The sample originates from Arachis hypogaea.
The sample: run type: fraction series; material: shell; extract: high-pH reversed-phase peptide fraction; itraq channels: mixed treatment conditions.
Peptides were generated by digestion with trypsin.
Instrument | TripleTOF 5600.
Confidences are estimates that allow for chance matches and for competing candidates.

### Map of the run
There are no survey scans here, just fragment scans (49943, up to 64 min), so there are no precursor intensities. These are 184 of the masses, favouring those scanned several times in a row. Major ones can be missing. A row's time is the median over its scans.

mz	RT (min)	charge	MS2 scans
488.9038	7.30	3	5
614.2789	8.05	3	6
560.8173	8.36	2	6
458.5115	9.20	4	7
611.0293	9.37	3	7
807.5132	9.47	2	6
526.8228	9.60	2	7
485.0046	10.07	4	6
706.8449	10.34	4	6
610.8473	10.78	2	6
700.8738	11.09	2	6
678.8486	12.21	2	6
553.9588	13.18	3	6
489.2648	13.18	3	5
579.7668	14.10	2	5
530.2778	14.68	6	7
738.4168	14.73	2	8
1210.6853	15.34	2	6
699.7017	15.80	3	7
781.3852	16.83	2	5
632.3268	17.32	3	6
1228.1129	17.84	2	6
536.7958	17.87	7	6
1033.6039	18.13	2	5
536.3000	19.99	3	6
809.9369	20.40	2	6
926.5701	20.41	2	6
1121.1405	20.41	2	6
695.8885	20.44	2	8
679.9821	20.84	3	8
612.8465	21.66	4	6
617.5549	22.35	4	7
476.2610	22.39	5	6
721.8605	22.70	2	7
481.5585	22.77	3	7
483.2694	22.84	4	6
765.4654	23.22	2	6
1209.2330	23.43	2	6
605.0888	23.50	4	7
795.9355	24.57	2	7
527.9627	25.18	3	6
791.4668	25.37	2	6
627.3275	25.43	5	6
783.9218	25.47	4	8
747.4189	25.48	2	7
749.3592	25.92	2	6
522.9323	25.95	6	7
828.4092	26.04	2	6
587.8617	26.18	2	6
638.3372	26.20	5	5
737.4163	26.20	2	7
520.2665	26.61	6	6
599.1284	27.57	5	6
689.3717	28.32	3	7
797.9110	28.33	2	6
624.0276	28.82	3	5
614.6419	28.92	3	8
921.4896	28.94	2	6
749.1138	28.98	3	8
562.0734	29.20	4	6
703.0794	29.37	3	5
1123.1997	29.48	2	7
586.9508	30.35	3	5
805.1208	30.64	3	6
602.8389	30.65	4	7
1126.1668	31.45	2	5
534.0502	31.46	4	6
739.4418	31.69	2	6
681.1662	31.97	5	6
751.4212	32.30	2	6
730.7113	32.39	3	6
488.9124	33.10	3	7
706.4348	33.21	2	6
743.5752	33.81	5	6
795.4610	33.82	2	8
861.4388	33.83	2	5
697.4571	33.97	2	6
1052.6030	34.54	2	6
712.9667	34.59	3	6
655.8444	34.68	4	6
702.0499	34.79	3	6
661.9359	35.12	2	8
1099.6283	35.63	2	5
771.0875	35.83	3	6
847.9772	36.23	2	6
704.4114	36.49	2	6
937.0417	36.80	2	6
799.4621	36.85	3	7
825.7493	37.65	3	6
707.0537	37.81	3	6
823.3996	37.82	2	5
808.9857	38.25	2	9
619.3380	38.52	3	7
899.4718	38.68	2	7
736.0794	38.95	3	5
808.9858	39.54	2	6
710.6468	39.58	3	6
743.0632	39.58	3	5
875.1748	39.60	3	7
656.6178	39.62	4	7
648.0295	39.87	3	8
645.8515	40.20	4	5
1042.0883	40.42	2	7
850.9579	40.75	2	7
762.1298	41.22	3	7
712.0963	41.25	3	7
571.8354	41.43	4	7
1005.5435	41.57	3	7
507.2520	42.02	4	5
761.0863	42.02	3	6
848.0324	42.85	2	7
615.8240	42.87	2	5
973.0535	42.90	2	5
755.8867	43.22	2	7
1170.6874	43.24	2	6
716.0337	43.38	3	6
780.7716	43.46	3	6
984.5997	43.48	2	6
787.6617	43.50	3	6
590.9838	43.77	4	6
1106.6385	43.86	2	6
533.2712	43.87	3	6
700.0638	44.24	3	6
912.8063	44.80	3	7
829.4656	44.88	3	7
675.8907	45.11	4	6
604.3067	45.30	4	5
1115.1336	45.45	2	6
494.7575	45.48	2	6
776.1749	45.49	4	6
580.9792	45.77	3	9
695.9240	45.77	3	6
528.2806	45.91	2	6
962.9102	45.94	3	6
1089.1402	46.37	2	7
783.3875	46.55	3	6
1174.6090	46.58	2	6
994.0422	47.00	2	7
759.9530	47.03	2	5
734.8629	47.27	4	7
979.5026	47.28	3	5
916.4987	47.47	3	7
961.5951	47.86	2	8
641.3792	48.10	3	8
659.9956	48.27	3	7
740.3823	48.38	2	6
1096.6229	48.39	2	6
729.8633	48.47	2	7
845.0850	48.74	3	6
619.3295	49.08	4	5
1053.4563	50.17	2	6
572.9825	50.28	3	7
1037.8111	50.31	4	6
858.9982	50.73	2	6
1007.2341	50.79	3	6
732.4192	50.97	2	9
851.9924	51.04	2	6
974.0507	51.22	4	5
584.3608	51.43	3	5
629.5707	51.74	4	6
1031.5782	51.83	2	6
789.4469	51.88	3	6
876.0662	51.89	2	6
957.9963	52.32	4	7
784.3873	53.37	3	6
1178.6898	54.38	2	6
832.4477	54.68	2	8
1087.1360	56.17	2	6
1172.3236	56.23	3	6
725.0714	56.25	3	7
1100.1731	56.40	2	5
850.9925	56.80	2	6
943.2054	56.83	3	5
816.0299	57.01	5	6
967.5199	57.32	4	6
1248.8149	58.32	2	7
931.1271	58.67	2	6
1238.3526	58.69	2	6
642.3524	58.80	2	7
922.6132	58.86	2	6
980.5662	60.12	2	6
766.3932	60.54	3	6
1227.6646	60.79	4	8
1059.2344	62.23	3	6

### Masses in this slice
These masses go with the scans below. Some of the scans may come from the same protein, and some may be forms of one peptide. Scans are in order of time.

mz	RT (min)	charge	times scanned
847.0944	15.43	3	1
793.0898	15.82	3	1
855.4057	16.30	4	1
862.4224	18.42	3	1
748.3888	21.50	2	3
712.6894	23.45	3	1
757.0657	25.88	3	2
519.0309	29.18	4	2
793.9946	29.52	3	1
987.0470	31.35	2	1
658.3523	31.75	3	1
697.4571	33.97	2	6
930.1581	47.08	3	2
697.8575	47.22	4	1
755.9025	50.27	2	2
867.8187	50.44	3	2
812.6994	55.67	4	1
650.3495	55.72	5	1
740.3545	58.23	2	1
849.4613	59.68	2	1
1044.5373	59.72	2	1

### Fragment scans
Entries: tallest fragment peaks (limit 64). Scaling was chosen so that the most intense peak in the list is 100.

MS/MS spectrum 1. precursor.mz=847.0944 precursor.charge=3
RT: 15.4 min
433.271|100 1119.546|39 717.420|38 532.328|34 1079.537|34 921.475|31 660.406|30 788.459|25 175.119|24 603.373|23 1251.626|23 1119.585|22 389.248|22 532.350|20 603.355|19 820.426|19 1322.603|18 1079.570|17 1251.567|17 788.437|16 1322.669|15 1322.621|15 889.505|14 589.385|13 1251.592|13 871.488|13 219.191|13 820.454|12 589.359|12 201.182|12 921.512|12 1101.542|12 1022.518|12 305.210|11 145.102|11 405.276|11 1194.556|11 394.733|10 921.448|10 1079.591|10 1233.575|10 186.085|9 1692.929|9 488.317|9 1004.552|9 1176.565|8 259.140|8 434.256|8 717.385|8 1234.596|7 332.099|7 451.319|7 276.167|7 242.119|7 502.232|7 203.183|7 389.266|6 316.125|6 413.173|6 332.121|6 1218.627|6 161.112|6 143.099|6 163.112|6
Fragment annotation: 175.12 [y1 +R], 276.17 [y2 +T], 389.25 [y3 +L], 488.32 [y4 +V], 589.36 [y5 +T], 660.41 [y6 +A], 820.43 [y7 +C(+57.02)], 921.48 [y8 +T], 1022.52 [y9 +T], 1079.54 [y10 +G], 1194.56 [y11 +D], 1251.59 [y12 +G], 1322.62 [y13 +A], 433.27 [b1 +(+304.21)-Q], 532.35 [b2 +V], 603.37 [b3 +A], 717.42 [b4 +N], 788.46 [b5 +A], 889.51 [b6 +T], 259.14 [y2-NH3], 1176.57 [y11-H2O], 1233.58 [y12-H2O], 1234.60 [y12-NH3], 871.49 [b6-H2O], 1101.54 [b8-NH3], 405.28 [a1], 186.09 [int AN], 305.21 [cleaved tag]
Best match: (+304.21)-QVANATNDVAGDGTTC(+57.02)ATVLTR, high

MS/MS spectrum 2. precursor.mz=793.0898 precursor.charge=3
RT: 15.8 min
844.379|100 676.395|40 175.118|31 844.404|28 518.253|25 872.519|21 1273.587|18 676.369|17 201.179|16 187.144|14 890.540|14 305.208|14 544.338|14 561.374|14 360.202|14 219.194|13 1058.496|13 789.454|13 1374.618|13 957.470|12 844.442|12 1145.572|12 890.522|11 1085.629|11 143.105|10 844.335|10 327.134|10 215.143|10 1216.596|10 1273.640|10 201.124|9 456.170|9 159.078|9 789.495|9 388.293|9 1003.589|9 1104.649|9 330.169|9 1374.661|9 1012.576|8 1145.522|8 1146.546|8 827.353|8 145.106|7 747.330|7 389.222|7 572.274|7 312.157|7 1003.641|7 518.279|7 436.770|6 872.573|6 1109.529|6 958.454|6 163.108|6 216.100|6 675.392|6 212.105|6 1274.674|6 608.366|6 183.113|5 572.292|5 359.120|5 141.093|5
Fragment annotation: 175.12 [y1 +R], 518.25 [y4 +EVD], 747.33 [y6 +ND], 844.38 [y7 +P], 957.47 [y8 +L], 1058.50 [y9 +T], 1145.52 [y10 +S], 1216.60 [y11 +A], 1273.59 [y12 +G], 1374.66 [y13 +T], 561.37 [b2 +K(+304.21)Q], 676.40 [b3 +D], 890.52 [b5 +IT], 1104.65 [b7 +IT], 827.35 [y7-NH3], 544.34 [b2-NH3], 872.52 [b5-H2O], 436.77 [b5-H2O 2+], 159.08 [int TG], 212.11 [int PN], 216.10 [int GAS], 359.12 [int NDE], 456.17 [int PNDE]
Best match: K(+304.21)QDITITGASTLPNDEVDR, fairly high

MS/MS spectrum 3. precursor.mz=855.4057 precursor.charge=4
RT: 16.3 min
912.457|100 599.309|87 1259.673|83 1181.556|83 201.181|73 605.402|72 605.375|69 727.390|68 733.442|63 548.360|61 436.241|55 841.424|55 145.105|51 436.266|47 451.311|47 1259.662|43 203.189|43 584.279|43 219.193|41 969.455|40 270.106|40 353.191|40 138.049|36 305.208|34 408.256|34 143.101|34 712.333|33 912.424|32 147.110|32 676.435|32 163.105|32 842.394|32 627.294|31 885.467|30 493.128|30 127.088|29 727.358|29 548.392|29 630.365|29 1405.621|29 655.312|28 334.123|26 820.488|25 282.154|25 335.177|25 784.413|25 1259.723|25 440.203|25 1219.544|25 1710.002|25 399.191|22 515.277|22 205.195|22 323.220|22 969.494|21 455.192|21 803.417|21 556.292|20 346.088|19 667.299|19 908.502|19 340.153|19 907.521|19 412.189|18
Fragment annotation: 451.31 [y1 +K(+304.21)], 548.36 [y2 +P], 605.40 [y3 +G], 676.44 [y4 +A], 733.44 [y5 +G], 820.49 [y6 +S], 907.52 [y7 +S], 1259.67 [y11], 599.31 [b2 +(+304.21)-MY], 841.42 [b5 +QGG], 912.46 [b6 +A], 969.49 [b7 +G], 1181.56 [b9 +PD], 408.26 [a1], 346.09 [int DDD], 493.13 [int M(+15.99)DDD]
Best match: (+304.21)-MYQGGAGPDMGAGAM(+15.99)DDDVPPSASSGAGPK(+304.21), low; (+304.21)-MYQGGAGPDM(+15.99)GAGAMDDDVPPSASSGAGPK(+304.21), low

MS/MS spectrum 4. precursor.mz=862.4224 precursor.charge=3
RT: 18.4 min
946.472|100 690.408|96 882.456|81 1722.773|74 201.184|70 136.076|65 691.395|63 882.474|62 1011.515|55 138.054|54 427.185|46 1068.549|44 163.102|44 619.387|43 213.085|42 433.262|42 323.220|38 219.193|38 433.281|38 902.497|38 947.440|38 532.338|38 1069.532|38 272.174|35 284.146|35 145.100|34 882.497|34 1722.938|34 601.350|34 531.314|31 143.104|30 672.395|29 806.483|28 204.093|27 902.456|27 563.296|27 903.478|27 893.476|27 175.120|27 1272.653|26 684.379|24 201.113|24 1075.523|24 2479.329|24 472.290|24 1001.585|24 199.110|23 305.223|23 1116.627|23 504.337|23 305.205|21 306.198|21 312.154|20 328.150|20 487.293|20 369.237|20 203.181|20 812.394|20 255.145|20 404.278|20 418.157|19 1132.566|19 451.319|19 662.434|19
Fragment annotation: 175.12 [y1 +R], 272.17 [y2 +P], 472.29 [y4 +LS], 946.47 [y8], 1075.52 [y9 +E], 433.28 [b1 +(+304.21)-Q], 532.34 [b2 +V], 619.39 [b3 +S], 690.41 [b4 +A], 902.50 [b6 +PD], 255.15 [y2-NH3], 882.47 [y8-CH4SO], 1011.52 [y9-CH4SO], 672.40 [b4-H2O], 1272.65 [b10-H2O], 427.19 [int PDVD], 136.08 [imm Y]
Best match: (+304.21)-QVSAPDVDSSYGEPTEM(+15.99)LSPR, fairly high

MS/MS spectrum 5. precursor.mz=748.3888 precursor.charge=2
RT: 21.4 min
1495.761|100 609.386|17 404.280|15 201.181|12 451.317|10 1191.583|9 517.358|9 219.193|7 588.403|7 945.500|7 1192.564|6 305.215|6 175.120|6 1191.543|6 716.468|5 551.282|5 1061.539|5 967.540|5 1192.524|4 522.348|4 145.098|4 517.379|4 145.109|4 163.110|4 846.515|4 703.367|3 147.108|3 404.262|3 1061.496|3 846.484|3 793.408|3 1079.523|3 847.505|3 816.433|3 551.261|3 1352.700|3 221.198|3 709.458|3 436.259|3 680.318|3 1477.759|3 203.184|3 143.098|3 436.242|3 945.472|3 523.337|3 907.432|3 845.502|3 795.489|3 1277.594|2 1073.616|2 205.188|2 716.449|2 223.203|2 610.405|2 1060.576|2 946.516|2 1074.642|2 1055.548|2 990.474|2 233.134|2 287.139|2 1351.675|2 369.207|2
Fragment annotation: 175.12 [y1 +R], 703.37 [y6], 945.50 [y8 +EI], 436.26 [b1 +(+304.21)-M], 551.28 [b2 +D], 680.32 [b3 +E], 793.41 [b4 +I], 907.43 [b5 +N], 1079.52 [b7 +TA], 287.14 [y2-NH3], 990.47 [b6-H2O], 1061.54 [b7-H2O], 305.22 [cleaved tag]
Best match: (+304.21)-MDEINTAIER, fairly high
Likely co-fragmented peptide: (+304.21)-VIAQEIDNSNGSVSAK(+304.21), 3+, precursor 747.41. Ions: 451.32 [y1], 588.40 [b3], 609.39 [y3], 795.49 [y5], 845.50 [b5], 1073.62 [b7]

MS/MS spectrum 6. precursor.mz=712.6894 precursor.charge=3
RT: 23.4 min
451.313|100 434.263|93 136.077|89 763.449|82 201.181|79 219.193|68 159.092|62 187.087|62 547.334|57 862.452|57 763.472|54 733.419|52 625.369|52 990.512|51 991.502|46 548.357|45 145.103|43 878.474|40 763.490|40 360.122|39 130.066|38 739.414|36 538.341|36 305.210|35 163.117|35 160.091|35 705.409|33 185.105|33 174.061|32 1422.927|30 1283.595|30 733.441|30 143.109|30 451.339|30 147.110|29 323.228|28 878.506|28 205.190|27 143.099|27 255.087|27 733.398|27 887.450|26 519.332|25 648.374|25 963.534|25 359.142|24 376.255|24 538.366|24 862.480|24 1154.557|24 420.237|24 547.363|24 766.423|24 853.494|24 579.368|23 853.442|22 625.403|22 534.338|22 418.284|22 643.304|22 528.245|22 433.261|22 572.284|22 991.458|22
Fragment annotation: 451.31 [y1 +K(+304.21)], 538.34 [y2 +S], 625.37 [y3 +S], 739.41 [y4 +N], 547.33 [b2 +(+304.21)-EL], 733.42 [b3 +W], 862.45 [b4 +E], 991.50 [b5 +E], 1154.56 [b6 +Y], 1283.60 [b7 +E], 519.33 [a2], 705.41 [a3], 136.08 [imm Y], 159.09 [imm W], 305.21 [cleaved tag]
Best match: (+304.21)-ELWEEYENNSSK(+304.21), high

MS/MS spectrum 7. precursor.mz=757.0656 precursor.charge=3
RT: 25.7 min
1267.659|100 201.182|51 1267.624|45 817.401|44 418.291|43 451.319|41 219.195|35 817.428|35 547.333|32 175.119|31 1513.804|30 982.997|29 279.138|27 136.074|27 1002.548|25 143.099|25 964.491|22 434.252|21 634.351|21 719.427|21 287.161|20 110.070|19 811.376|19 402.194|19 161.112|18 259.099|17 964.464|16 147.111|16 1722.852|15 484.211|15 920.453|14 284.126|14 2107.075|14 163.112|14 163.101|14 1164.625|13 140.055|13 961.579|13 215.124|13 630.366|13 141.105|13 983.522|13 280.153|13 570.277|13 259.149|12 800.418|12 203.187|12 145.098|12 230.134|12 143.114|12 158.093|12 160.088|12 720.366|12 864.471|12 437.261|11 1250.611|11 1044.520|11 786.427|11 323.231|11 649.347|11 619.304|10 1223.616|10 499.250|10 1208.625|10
Fragment annotation: 175.12 [y1 +R], 619.30 [y5], 720.37 [y6 +T], 817.43 [y7 +P], 964.49 [y8 +F], 1267.66 [y10 +FR], 1722.85 [y15], 418.29 [b1 +(+304.21)-L], 547.33 [b2 +E], 719.43 [b4 +TA], 1002.55 [b7 +PAD], 158.09 [y1-NH3], 1250.61 [y10-NH3], 630.37 [b3-H2O], 284.13 [int PAD]
Best match: (+304.21)-LETAPADFRFPTTNQTR, high

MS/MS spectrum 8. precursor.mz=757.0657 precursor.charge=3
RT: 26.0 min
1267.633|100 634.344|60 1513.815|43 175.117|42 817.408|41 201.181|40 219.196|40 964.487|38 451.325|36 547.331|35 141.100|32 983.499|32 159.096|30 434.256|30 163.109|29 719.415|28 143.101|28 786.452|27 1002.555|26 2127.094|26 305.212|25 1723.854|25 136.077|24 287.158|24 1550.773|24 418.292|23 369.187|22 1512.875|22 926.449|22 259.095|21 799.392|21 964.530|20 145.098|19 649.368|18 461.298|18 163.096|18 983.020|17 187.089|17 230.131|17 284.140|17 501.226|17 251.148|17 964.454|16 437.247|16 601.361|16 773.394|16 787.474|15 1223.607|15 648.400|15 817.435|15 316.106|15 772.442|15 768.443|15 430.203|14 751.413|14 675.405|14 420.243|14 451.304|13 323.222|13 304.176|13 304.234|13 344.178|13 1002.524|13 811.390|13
Same precursor as scan 7 and at about the same time. Shared peaks include that scan's b1, b2, b4, b7, y1, y8 and y10.
Fragment annotation: 175.12 [y1 +R], 817.41 [y7], 964.49 [y8 +F], 1267.63 [y10 +FR], 1550.77 [y13 +PAD], 811.39 [y14 2+ +A], 926.45 [y16 2+ +ET], 418.29 [b1 +(+304.21)-L], 547.33 [b2 +E], 719.42 [b4 +TA], 1002.56 [b7 +PAD], 799.39 [y7-H2O], 817.44 [b12-NH3 2+], 305.21 [cleaved tag]
Best match: (+304.21)-LETAPADFRFPTTNQTR, fairly high

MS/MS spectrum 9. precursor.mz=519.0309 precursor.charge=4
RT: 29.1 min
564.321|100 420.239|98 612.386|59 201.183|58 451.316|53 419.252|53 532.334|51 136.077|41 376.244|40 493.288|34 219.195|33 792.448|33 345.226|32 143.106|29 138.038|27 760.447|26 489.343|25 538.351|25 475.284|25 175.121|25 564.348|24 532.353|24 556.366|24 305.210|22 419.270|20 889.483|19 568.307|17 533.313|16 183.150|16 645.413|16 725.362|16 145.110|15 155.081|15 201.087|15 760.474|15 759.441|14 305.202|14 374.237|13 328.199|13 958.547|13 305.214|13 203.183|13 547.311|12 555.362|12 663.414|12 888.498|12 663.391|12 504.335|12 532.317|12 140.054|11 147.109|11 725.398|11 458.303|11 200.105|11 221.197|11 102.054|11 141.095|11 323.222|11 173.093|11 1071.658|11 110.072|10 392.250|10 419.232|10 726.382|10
Fragment annotation: no assignments
Best match: none found

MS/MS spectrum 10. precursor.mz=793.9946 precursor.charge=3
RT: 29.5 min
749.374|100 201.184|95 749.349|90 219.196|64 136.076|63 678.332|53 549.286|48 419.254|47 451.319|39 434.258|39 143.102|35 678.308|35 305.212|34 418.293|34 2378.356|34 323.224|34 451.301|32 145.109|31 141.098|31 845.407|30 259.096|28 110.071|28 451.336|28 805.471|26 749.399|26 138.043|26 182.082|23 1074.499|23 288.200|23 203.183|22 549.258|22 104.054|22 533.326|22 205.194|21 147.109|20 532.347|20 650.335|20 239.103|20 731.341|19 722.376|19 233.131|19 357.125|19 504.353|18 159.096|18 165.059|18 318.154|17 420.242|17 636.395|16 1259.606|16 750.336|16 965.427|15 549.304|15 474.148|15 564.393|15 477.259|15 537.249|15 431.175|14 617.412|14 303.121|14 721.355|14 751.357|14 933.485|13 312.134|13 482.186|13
Fragment annotation: 182.08 [y1 +Y], 239.10 [y2 +G], 434.26 [b1 +(+304.21)-E], 549.29 [b2 +D], 678.33 [b3 +E], 749.37 [b4 +A], 1074.50 [b7 +PPM], 1259.61 [b10 +AGG], 731.34 [b4-H2O], 650.34 [a3], 104.05 [imm M], 136.08 [imm Y], 305.21 [cleaved tag]
Best match: (+304.21)-EDEAPPMAGGM(+15.99)GGMGGMGGMGY, very low; (+304.21)-EDEAPPMAGGMGGMGGM(+15.99)GGMGY, very low; (+304.21)-EDEAPPMAGGMGGM(+15.99)GGMGGMGY, very low; (+304.21)-EDEAPPMAGGMGGMGGMGGM(+15.99)GY, very low

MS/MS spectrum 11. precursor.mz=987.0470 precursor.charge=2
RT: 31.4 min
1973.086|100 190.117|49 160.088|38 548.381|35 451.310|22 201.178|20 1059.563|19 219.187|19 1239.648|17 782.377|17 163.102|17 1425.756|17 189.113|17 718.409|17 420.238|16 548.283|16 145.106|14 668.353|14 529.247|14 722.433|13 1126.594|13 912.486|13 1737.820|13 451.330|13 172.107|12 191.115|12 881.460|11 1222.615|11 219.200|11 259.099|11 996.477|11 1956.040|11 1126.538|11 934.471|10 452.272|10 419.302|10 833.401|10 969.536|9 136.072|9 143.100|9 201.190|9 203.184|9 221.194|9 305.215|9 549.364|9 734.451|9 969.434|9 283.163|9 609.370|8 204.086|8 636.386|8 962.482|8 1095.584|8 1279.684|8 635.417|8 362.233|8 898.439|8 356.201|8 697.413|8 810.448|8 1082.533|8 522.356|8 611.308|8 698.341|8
Fragment annotation: 451.31 [y1 +K(+304.21)], 548.38 [y2 +P], 734.45 [y3 +W], 420.24 [b1 +(+304.21)-D], 718.41 [b4 +QVA], 1126.54 [b7 +NMY], 1239.65 [b8 +L], 1222.62 [b8-NH3], 1973.09 [precursor], 305.22 [cleaved tag]
Best match: (+304.21)-DQVANMYLWPK(+304.21), high

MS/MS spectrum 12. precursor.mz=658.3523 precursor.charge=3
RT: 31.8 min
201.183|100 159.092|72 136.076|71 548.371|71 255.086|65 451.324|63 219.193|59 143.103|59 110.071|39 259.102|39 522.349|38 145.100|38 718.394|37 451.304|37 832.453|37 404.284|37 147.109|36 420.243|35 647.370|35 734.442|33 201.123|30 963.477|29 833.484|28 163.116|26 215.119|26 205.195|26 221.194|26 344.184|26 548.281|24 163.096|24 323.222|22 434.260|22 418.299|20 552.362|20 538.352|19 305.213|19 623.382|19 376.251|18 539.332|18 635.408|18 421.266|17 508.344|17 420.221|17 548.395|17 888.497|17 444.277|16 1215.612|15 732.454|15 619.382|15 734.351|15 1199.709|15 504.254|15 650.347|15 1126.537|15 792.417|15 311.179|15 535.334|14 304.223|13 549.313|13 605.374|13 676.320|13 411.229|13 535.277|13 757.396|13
The same neutral mass as scan 11, in a different charge state and at about the same time. Recurring here: that scan's b1, b4, b7, y2 and y3.
Fragment annotation: 451.32 [y1 +K(+304.21)], 548.37 [y2 +P], 734.44 [y3 +W], 420.24 [b1 +(+304.21)-D], 647.37 [b3 +QV], 718.39 [b4 +A], 832.45 [b5 +N], 963.48 [b6 +M], 1126.54 [b7 +Y], 619.38 [a3], 136.08 [imm Y], 159.09 [imm W], 305.21 [cleaved tag]
Best match: (+304.21)-DQVANMYLWPK(+304.21), high

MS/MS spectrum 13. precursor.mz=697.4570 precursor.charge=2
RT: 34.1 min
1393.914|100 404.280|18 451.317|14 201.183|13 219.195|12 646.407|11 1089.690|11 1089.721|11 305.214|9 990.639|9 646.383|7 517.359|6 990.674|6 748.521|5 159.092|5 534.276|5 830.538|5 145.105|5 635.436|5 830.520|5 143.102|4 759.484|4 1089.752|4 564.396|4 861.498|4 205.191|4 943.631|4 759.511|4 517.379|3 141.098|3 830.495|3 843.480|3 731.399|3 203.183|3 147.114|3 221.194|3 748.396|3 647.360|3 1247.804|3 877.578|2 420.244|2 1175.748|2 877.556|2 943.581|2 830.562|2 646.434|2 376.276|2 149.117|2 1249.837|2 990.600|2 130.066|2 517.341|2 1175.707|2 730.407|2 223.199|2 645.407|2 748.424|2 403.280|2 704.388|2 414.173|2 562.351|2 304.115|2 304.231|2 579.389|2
Fragment annotation: 451.32 [y1 +K(+304.21)], 564.40 [y2 +L], 635.44 [y3 +A], 748.52 [y4 +L], 877.56 [y5 +E], 990.64 [y6 +L], 404.28 [b1 +(+304.21)-V], 517.36 [b2 +L], 646.41 [b3 +E], 759.48 [b4 +L], 830.52 [b5 +A], 376.28 [a1], 1393.91 [precursor]
Best match: (+304.21)-VLELALK(+304.21), medium; (+304.21)-VLEIAIK(+304.21), very low

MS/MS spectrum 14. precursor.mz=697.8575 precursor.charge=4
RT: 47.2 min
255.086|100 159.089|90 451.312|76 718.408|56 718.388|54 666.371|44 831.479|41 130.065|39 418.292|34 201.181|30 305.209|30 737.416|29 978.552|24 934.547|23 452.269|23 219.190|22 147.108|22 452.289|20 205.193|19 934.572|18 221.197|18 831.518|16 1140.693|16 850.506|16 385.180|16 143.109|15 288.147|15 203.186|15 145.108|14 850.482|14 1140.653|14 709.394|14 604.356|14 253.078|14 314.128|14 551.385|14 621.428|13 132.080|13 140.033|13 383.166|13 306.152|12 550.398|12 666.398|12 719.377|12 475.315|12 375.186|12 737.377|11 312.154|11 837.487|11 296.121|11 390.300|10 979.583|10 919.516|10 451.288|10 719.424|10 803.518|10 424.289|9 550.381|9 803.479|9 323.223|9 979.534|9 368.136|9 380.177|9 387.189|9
Fragment annotation: 451.31 [y1 +K(+304.21)], 550.38 [y2 +V], 621.43 [y3 +A], 837.49 [y5 +TD], 934.55 [y6 +P], 418.29 [b1 +(+304.21)-L], 475.32 [b2 +G], 604.36 [b3 +E], 718.41 [b4 +N], 831.48 [b5 +I], 978.55 [b6 +F], 719.42 [y4-NH3], 390.30 [a1], 159.09 [imm W], 305.21 [cleaved tag]
Best match: (+304.21)-LGENIFWGSGSDWTPTDAVK(+304.21), high

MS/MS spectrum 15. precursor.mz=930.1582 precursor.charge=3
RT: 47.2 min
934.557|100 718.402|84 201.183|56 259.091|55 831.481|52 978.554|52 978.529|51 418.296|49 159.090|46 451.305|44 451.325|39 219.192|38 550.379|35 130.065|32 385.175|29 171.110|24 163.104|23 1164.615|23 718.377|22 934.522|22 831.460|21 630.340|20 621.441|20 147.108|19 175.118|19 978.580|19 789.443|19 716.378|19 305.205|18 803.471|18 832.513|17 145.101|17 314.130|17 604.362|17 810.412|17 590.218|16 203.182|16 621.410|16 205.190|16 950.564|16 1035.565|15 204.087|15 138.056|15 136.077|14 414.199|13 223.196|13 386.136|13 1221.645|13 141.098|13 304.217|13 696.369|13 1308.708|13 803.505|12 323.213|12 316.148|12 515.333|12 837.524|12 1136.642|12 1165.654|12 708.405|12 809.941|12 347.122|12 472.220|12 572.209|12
The same neutral mass as scan 14, in a different charge state and at about the same time. The peaks in common include that scan's b1, b3, b4, b5, b6, y2 and y6.
Fragment annotation: 451.33 [y1 +K(+304.21)], 550.38 [y2 +V], 934.56 [y6], 418.30 [b1 +(+304.21)-L], 604.36 [b3 +GE], 718.40 [b4 +N], 831.48 [b5 +I], 978.55 [b6 +F], 1164.62 [b7 +W], 1221.65 [b8 +G], 1308.71 [b9 +S], 950.56 [a6], 1136.64 [a7], 414.20 [int GENI], 159.09 [imm W]
Best match: (+304.21)-LGENIFWGSGSDWTPTDAVK(+304.21), high

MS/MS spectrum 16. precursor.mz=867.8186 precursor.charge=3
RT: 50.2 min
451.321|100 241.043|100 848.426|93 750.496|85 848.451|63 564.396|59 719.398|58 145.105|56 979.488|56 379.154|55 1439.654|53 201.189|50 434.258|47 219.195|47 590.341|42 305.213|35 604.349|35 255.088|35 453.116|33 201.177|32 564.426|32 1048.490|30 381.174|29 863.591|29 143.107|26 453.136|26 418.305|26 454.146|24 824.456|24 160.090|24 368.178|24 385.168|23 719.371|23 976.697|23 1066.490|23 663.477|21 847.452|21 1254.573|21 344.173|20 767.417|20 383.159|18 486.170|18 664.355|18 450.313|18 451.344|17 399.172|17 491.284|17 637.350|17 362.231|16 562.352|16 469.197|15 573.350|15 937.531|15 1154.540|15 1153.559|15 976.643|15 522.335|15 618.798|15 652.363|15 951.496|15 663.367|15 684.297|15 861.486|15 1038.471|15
Fragment annotation: 451.32 [y1 +K(+304.21)], 564.40 [y2 +L], 663.48 [y3 +V], 750.50 [y4 +S], 863.59 [y5 +L], 434.26 [b1 +(+304.21)-E], 491.28 [b2 +G], 604.35 [b3 +I], 719.40 [b4 +D], 848.43 [b5 +E], 979.49 [b6 +M], 1066.49 [b7 +S], 1254.57 [b9 +ST], 1439.65 [b11 +NA], 1048.49 [b7-H2O], 305.21 [cleaved tag]
Best match: (+304.21)-EGIDEMSSTNASVLLSVLK(+304.21), high

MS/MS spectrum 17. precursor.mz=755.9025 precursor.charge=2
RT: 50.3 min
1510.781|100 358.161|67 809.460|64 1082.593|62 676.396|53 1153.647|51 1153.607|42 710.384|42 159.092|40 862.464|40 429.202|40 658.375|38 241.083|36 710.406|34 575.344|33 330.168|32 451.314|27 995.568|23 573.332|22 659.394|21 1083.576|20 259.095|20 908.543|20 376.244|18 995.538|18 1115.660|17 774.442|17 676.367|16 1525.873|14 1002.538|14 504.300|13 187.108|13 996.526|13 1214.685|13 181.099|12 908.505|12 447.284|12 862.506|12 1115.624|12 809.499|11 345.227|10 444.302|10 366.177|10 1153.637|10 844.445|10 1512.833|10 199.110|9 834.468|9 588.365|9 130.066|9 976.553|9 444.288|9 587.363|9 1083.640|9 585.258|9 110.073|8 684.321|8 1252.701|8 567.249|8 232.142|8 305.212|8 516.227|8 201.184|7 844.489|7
Fragment annotation: 232.14 [y2 +GR], 345.23 [y3 +L], 444.29 [y4 +V], 573.33 [y5 +E], 710.38 [y6 +H], 809.46 [y7 +V], 908.54 [y8 +V], 995.57 [y9 +S], 1082.59 [y10 +S], 1153.64 [y11 +A], 1252.70 [y12 +V], 259.10 [b2 +(+42.01)-TD], 358.16 [b3 +V], 429.20 [b4 +A], 516.23 [b5 +S], 241.08 [b2-H2O], 585.26 [b6-H2O], 684.32 [b7-H2O], 330.17 [a3], 1510.78 [precursor], 366.18 [int VHE], 110.07 [imm H]
Best match: (+42.01)-TDVASSVVHEVLGR, high

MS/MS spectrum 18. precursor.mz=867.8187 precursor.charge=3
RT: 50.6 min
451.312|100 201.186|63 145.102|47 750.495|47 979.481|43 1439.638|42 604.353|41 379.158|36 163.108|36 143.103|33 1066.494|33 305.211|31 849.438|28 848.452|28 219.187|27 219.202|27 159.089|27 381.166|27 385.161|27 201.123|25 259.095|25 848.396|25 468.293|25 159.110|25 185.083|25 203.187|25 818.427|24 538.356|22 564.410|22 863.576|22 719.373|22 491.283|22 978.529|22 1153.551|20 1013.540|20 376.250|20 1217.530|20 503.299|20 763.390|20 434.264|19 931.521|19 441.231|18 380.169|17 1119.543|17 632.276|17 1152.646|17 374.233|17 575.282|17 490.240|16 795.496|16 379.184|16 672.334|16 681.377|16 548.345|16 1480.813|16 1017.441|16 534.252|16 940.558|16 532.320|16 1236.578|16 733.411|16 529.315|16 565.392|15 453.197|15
The same precursor as scan 16 and at about the same time. Recurring here: scan 16's b3, b6, b7, b11, y1, y2, y4 and y5.
Fragment annotation: 451.31 [y1 +K(+304.21)], 564.41 [y2 +L], 750.50 [y4 +SV], 863.58 [y5 +L], 491.28 [b2 +(+304.21)-EG], 604.35 [b3 +I], 719.37 [b4 +D], 979.48 [b6 +EM], 1066.49 [b7 +S], 1153.55 [b8 +S], 1439.64 [b11 +TNA], 1236.58 [b9-H2O], 305.21 [cleaved tag]
Best match: (+304.21)-EGIDEMSSTNASVLLSVLK(+304.21), high

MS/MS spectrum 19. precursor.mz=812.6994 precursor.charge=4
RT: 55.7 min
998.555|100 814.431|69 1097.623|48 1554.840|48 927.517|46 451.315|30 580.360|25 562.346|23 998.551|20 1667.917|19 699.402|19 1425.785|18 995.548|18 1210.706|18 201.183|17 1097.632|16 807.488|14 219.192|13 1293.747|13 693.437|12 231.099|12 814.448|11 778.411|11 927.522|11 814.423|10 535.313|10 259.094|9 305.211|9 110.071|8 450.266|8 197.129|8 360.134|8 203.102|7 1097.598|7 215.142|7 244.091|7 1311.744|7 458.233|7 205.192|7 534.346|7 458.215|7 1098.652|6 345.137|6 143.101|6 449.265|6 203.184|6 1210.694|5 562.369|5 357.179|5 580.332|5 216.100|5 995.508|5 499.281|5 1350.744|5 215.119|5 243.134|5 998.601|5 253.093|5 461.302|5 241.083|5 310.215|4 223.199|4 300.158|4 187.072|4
Fragment annotation: 451.32 [y1 +K(+304.21)], 580.36 [y2 +E], 693.44 [y3 +L], 807.49 [y4 +N], 995.55 [y6 +GM], 449.27 [b2 +(+304.21)-SG], 562.35 [b3 +L], 699.40 [b4 +H], 814.43 [b5 +D], 927.52 [b6 +L], 998.56 [b7 +A], 1097.62 [b8 +V], 1210.71 [b9 +L], 1311.74 [b10 +T], 1425.79 [b12 +GG], 1554.84 [b13 +E], 1667.92 [b14 +L], 1293.75 [b10-H2O], 1350.74 [b11-H2O], 534.35 [a3], 187.07 [int GE], 203.10 [int TE-CO], 216.10 [int TGG], 231.10 [int TE], 241.08 [int EE-H2O], 243.13 [int EL], 244.09 [int GGE], 253.09 [int HD], 259.09 [int EE], 345.14 [int TGGE], 357.18 [int NLE], 110.07 [imm H], 305.21 [cleaved tag]
Best match: (+304.21)-SGLHDLAVLTGGELITEELGMNLEK(+304.21), high

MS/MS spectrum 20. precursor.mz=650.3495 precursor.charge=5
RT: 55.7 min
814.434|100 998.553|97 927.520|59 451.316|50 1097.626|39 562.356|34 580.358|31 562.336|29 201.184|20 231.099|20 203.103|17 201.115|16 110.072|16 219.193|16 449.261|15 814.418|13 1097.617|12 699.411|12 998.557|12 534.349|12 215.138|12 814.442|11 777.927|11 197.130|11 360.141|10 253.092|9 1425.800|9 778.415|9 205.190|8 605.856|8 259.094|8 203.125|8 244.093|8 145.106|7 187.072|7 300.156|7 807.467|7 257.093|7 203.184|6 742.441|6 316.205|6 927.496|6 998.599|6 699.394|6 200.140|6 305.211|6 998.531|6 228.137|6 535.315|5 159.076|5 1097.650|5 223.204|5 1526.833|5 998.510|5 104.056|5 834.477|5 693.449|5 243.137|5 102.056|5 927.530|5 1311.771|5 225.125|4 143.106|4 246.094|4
Same neutral mass as scan 19, at another charge and at about the same time. The peaks in common include that scan's b6, b7, b8, b10, b12, y1, y2 and y3.
Fragment annotation: 451.32 [y1 +K(+304.21)], 580.36 [y2 +E], 693.45 [y3 +L], 449.26 [b2 +(+304.21)-SG], 562.36 [b3 +L], 699.41 [b4 +H], 814.43 [b5 +D], 927.52 [b6 +L], 998.56 [b7 +A], 1097.63 [b8 +V], 605.86 [b9 2+ +L], 1311.77 [b10 +T], 1425.80 [b12 +GG], 777.93 [b13 2+ +E], 834.48 [b14 2+ +L], 534.35 [a3], 159.08 [int TG], 187.07 [int GE], 197.13 [int LT-H2O], 200.14 [int NL-CO], 203.10 [int TE-CO], 215.14 [int LT], 228.14 [int NL], 231.10 [int TE], 244.09 [int GGE], 253.09 [int HD], 259.09 [int EE], 300.16 [int DLA], 360.14 [int TEE], 102.06 [imm E], 110.07 [imm H], 305.21 [cleaved tag]
Best match: (+304.21)-SGLHDLAVLTGGELITEELGMNLEK(+304.21), high

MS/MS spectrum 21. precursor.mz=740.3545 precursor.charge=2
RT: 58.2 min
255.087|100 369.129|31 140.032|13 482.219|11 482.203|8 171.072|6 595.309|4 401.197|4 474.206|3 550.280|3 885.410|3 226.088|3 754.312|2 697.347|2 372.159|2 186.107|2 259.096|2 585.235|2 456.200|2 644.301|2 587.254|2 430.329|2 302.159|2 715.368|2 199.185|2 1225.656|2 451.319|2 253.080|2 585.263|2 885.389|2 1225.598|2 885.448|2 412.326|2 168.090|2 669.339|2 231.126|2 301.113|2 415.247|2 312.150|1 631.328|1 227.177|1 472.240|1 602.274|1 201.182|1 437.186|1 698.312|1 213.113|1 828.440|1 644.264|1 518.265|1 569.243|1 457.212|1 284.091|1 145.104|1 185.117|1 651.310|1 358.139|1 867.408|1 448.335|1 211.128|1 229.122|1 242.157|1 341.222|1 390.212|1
Fragment annotation: no assignments
Best match: none found

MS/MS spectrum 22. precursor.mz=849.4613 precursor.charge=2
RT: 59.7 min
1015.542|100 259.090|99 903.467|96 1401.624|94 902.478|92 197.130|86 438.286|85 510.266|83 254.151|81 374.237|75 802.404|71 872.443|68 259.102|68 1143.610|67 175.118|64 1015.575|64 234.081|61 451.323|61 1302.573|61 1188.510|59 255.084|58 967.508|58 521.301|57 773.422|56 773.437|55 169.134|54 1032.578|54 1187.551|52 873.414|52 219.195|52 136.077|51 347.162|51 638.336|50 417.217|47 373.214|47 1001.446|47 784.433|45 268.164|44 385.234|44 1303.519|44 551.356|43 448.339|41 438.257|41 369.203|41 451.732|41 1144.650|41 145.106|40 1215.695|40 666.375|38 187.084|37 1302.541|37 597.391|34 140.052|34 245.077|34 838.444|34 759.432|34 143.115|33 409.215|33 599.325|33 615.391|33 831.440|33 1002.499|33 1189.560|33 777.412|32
Fragment annotation: no assignments
Best match: none found

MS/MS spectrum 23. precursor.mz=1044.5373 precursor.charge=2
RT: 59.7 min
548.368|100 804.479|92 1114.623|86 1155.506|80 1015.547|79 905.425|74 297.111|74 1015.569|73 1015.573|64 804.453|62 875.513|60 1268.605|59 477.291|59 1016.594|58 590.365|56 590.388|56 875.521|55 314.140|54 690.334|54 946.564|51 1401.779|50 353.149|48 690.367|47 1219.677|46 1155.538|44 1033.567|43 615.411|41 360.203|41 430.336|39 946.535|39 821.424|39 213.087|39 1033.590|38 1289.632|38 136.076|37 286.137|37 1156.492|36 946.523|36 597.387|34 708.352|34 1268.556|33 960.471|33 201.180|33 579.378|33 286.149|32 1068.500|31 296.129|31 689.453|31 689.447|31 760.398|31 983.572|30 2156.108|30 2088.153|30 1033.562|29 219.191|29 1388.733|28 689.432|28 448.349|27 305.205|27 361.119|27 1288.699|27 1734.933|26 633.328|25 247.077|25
Fragment annotation: 477.29 [b2 +(+304.21)-TA], 590.39 [b3 +L], 689.45 [b4 +V], 804.48 [b5 +D], 875.51 [b6 +A], 946.56 [b7 +A], 1033.59 [b8 +S], 1219.68 [b10 +VS], 1015.57 [b8-H2O], 1114.62 [b9-H2O], 1288.70 [b11-H2O], 1401.78 [b12-H2O]
Best match: (+304.21)-TALVDAASVSSLM(+15.99)TTTEA, fairly high

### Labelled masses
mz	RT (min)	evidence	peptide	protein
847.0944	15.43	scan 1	(+304.21)-QVANATNDVAGDGTTC(+57.02)ATVLTR	Chaperonin CPN60-2 (A0A445BH25)
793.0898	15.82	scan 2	K(+304.21)QDITITGASTLPNDEVDR	Uncharacterized protein (A0A444ZC42)
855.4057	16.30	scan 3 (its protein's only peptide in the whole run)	(+304.21)-MYQGGAGPDMGAGAM(+15.99)DDDVPPSASSGAGPK(+304.21) (site uncertain)	Heat shock cognate 70 kDa protein (A0A445DA84) (rests on one peptide)
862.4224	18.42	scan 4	(+304.21)-QVSAPDVDSSYGEPTEM(+15.99)LSPR	Sucrose-phosphate synthase (A0A445EMT6)
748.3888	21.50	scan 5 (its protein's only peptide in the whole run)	(+304.21)-MDEINTAIER	Enoyl reductase (ER) domain-containing protein (A0A444ZXU4) (rests on one peptide)
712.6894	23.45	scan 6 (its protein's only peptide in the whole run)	(+304.21)-ELWEEYENNSSK(+304.21)	5'-deoxynucleotidase (A0A445CZT3) (rests on one peptide)
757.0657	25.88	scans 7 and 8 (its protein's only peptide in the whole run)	(+304.21)-LETAPADFRFPTTNQTR	Cytochrome c oxidase subunit 6b-1 (A0A445CG57) (rests on one peptide)
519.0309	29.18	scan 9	unlabelled	-
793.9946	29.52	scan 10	(+304.21)-EDEAPPMAGGM(+15.99)GGMGGMGGMGY (site uncertain)	Chaperonin CPN60-2 (A0A445BH25)
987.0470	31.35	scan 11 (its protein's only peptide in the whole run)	(+304.21)-DQVANMYLWPK(+304.21)	Synaptotagmin (A0A445CDF0) (rests on one peptide)
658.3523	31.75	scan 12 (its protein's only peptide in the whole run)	(+304.21)-DQVANMYLWPK(+304.21)	Synaptotagmin (A0A445CDF0) (rests on one peptide)
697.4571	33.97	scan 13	(+304.21)-VLELALK(+304.21) (I or L uncertain)	Chaperonin CPN60-2 (A0A445BH25)
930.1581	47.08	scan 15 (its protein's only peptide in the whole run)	(+304.21)-LGENIFWGSGSDWTPTDAVK(+304.21)	SCP domain-containing protein (A0A445AV76) (rests on one peptide)
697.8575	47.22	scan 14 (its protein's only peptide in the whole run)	(+304.21)-LGENIFWGSGSDWTPTDAVK(+304.21)	SCP domain-containing protein (A0A445AV76) (rests on one peptide)
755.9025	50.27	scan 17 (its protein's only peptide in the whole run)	(+42.01)-TDVASSVVHEVLGR	ABC transporter domain-containing protein (A0A445BQQ8) (rests on one peptide)
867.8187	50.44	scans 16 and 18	(+304.21)-EGIDEMSSTNASVLLSVLK(+304.21)	Sucrose-phosphate synthase (A0A445EMT6)
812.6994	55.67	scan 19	(+304.21)-SGLHDLAVLTGGELITEELGMNLEK(+304.21)	a variant or close relative of Chaperonin CPN60-2 (A0A445BH25)
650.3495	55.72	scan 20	(+304.21)-SGLHDLAVLTGGELITEELGMNLEK(+304.21)	a variant or close relative of Chaperonin CPN60-2 (A0A445BH25)
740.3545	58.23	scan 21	unlabelled	-
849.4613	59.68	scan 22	unlabelled	-
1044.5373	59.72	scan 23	(+304.21)-TALVDAASVSSLM(+15.99)TTTEA	Chaperonin CPN60-2 (A0A445BH25)

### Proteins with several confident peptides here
- Scans 1, 10, 13, 19, 20 and 23: 5 peptides of Chaperonin CPN60-2 (Ahy_A09g042888, A0A445BH25) or of its close relatives.
- Scans 4, 16 and 18: 2 peptides of Sucrose-phosphate synthase (Ahy_A01g001265, A0A445EMT6). These scans cover residues 219-239 and 517-535 of its 1057 residues.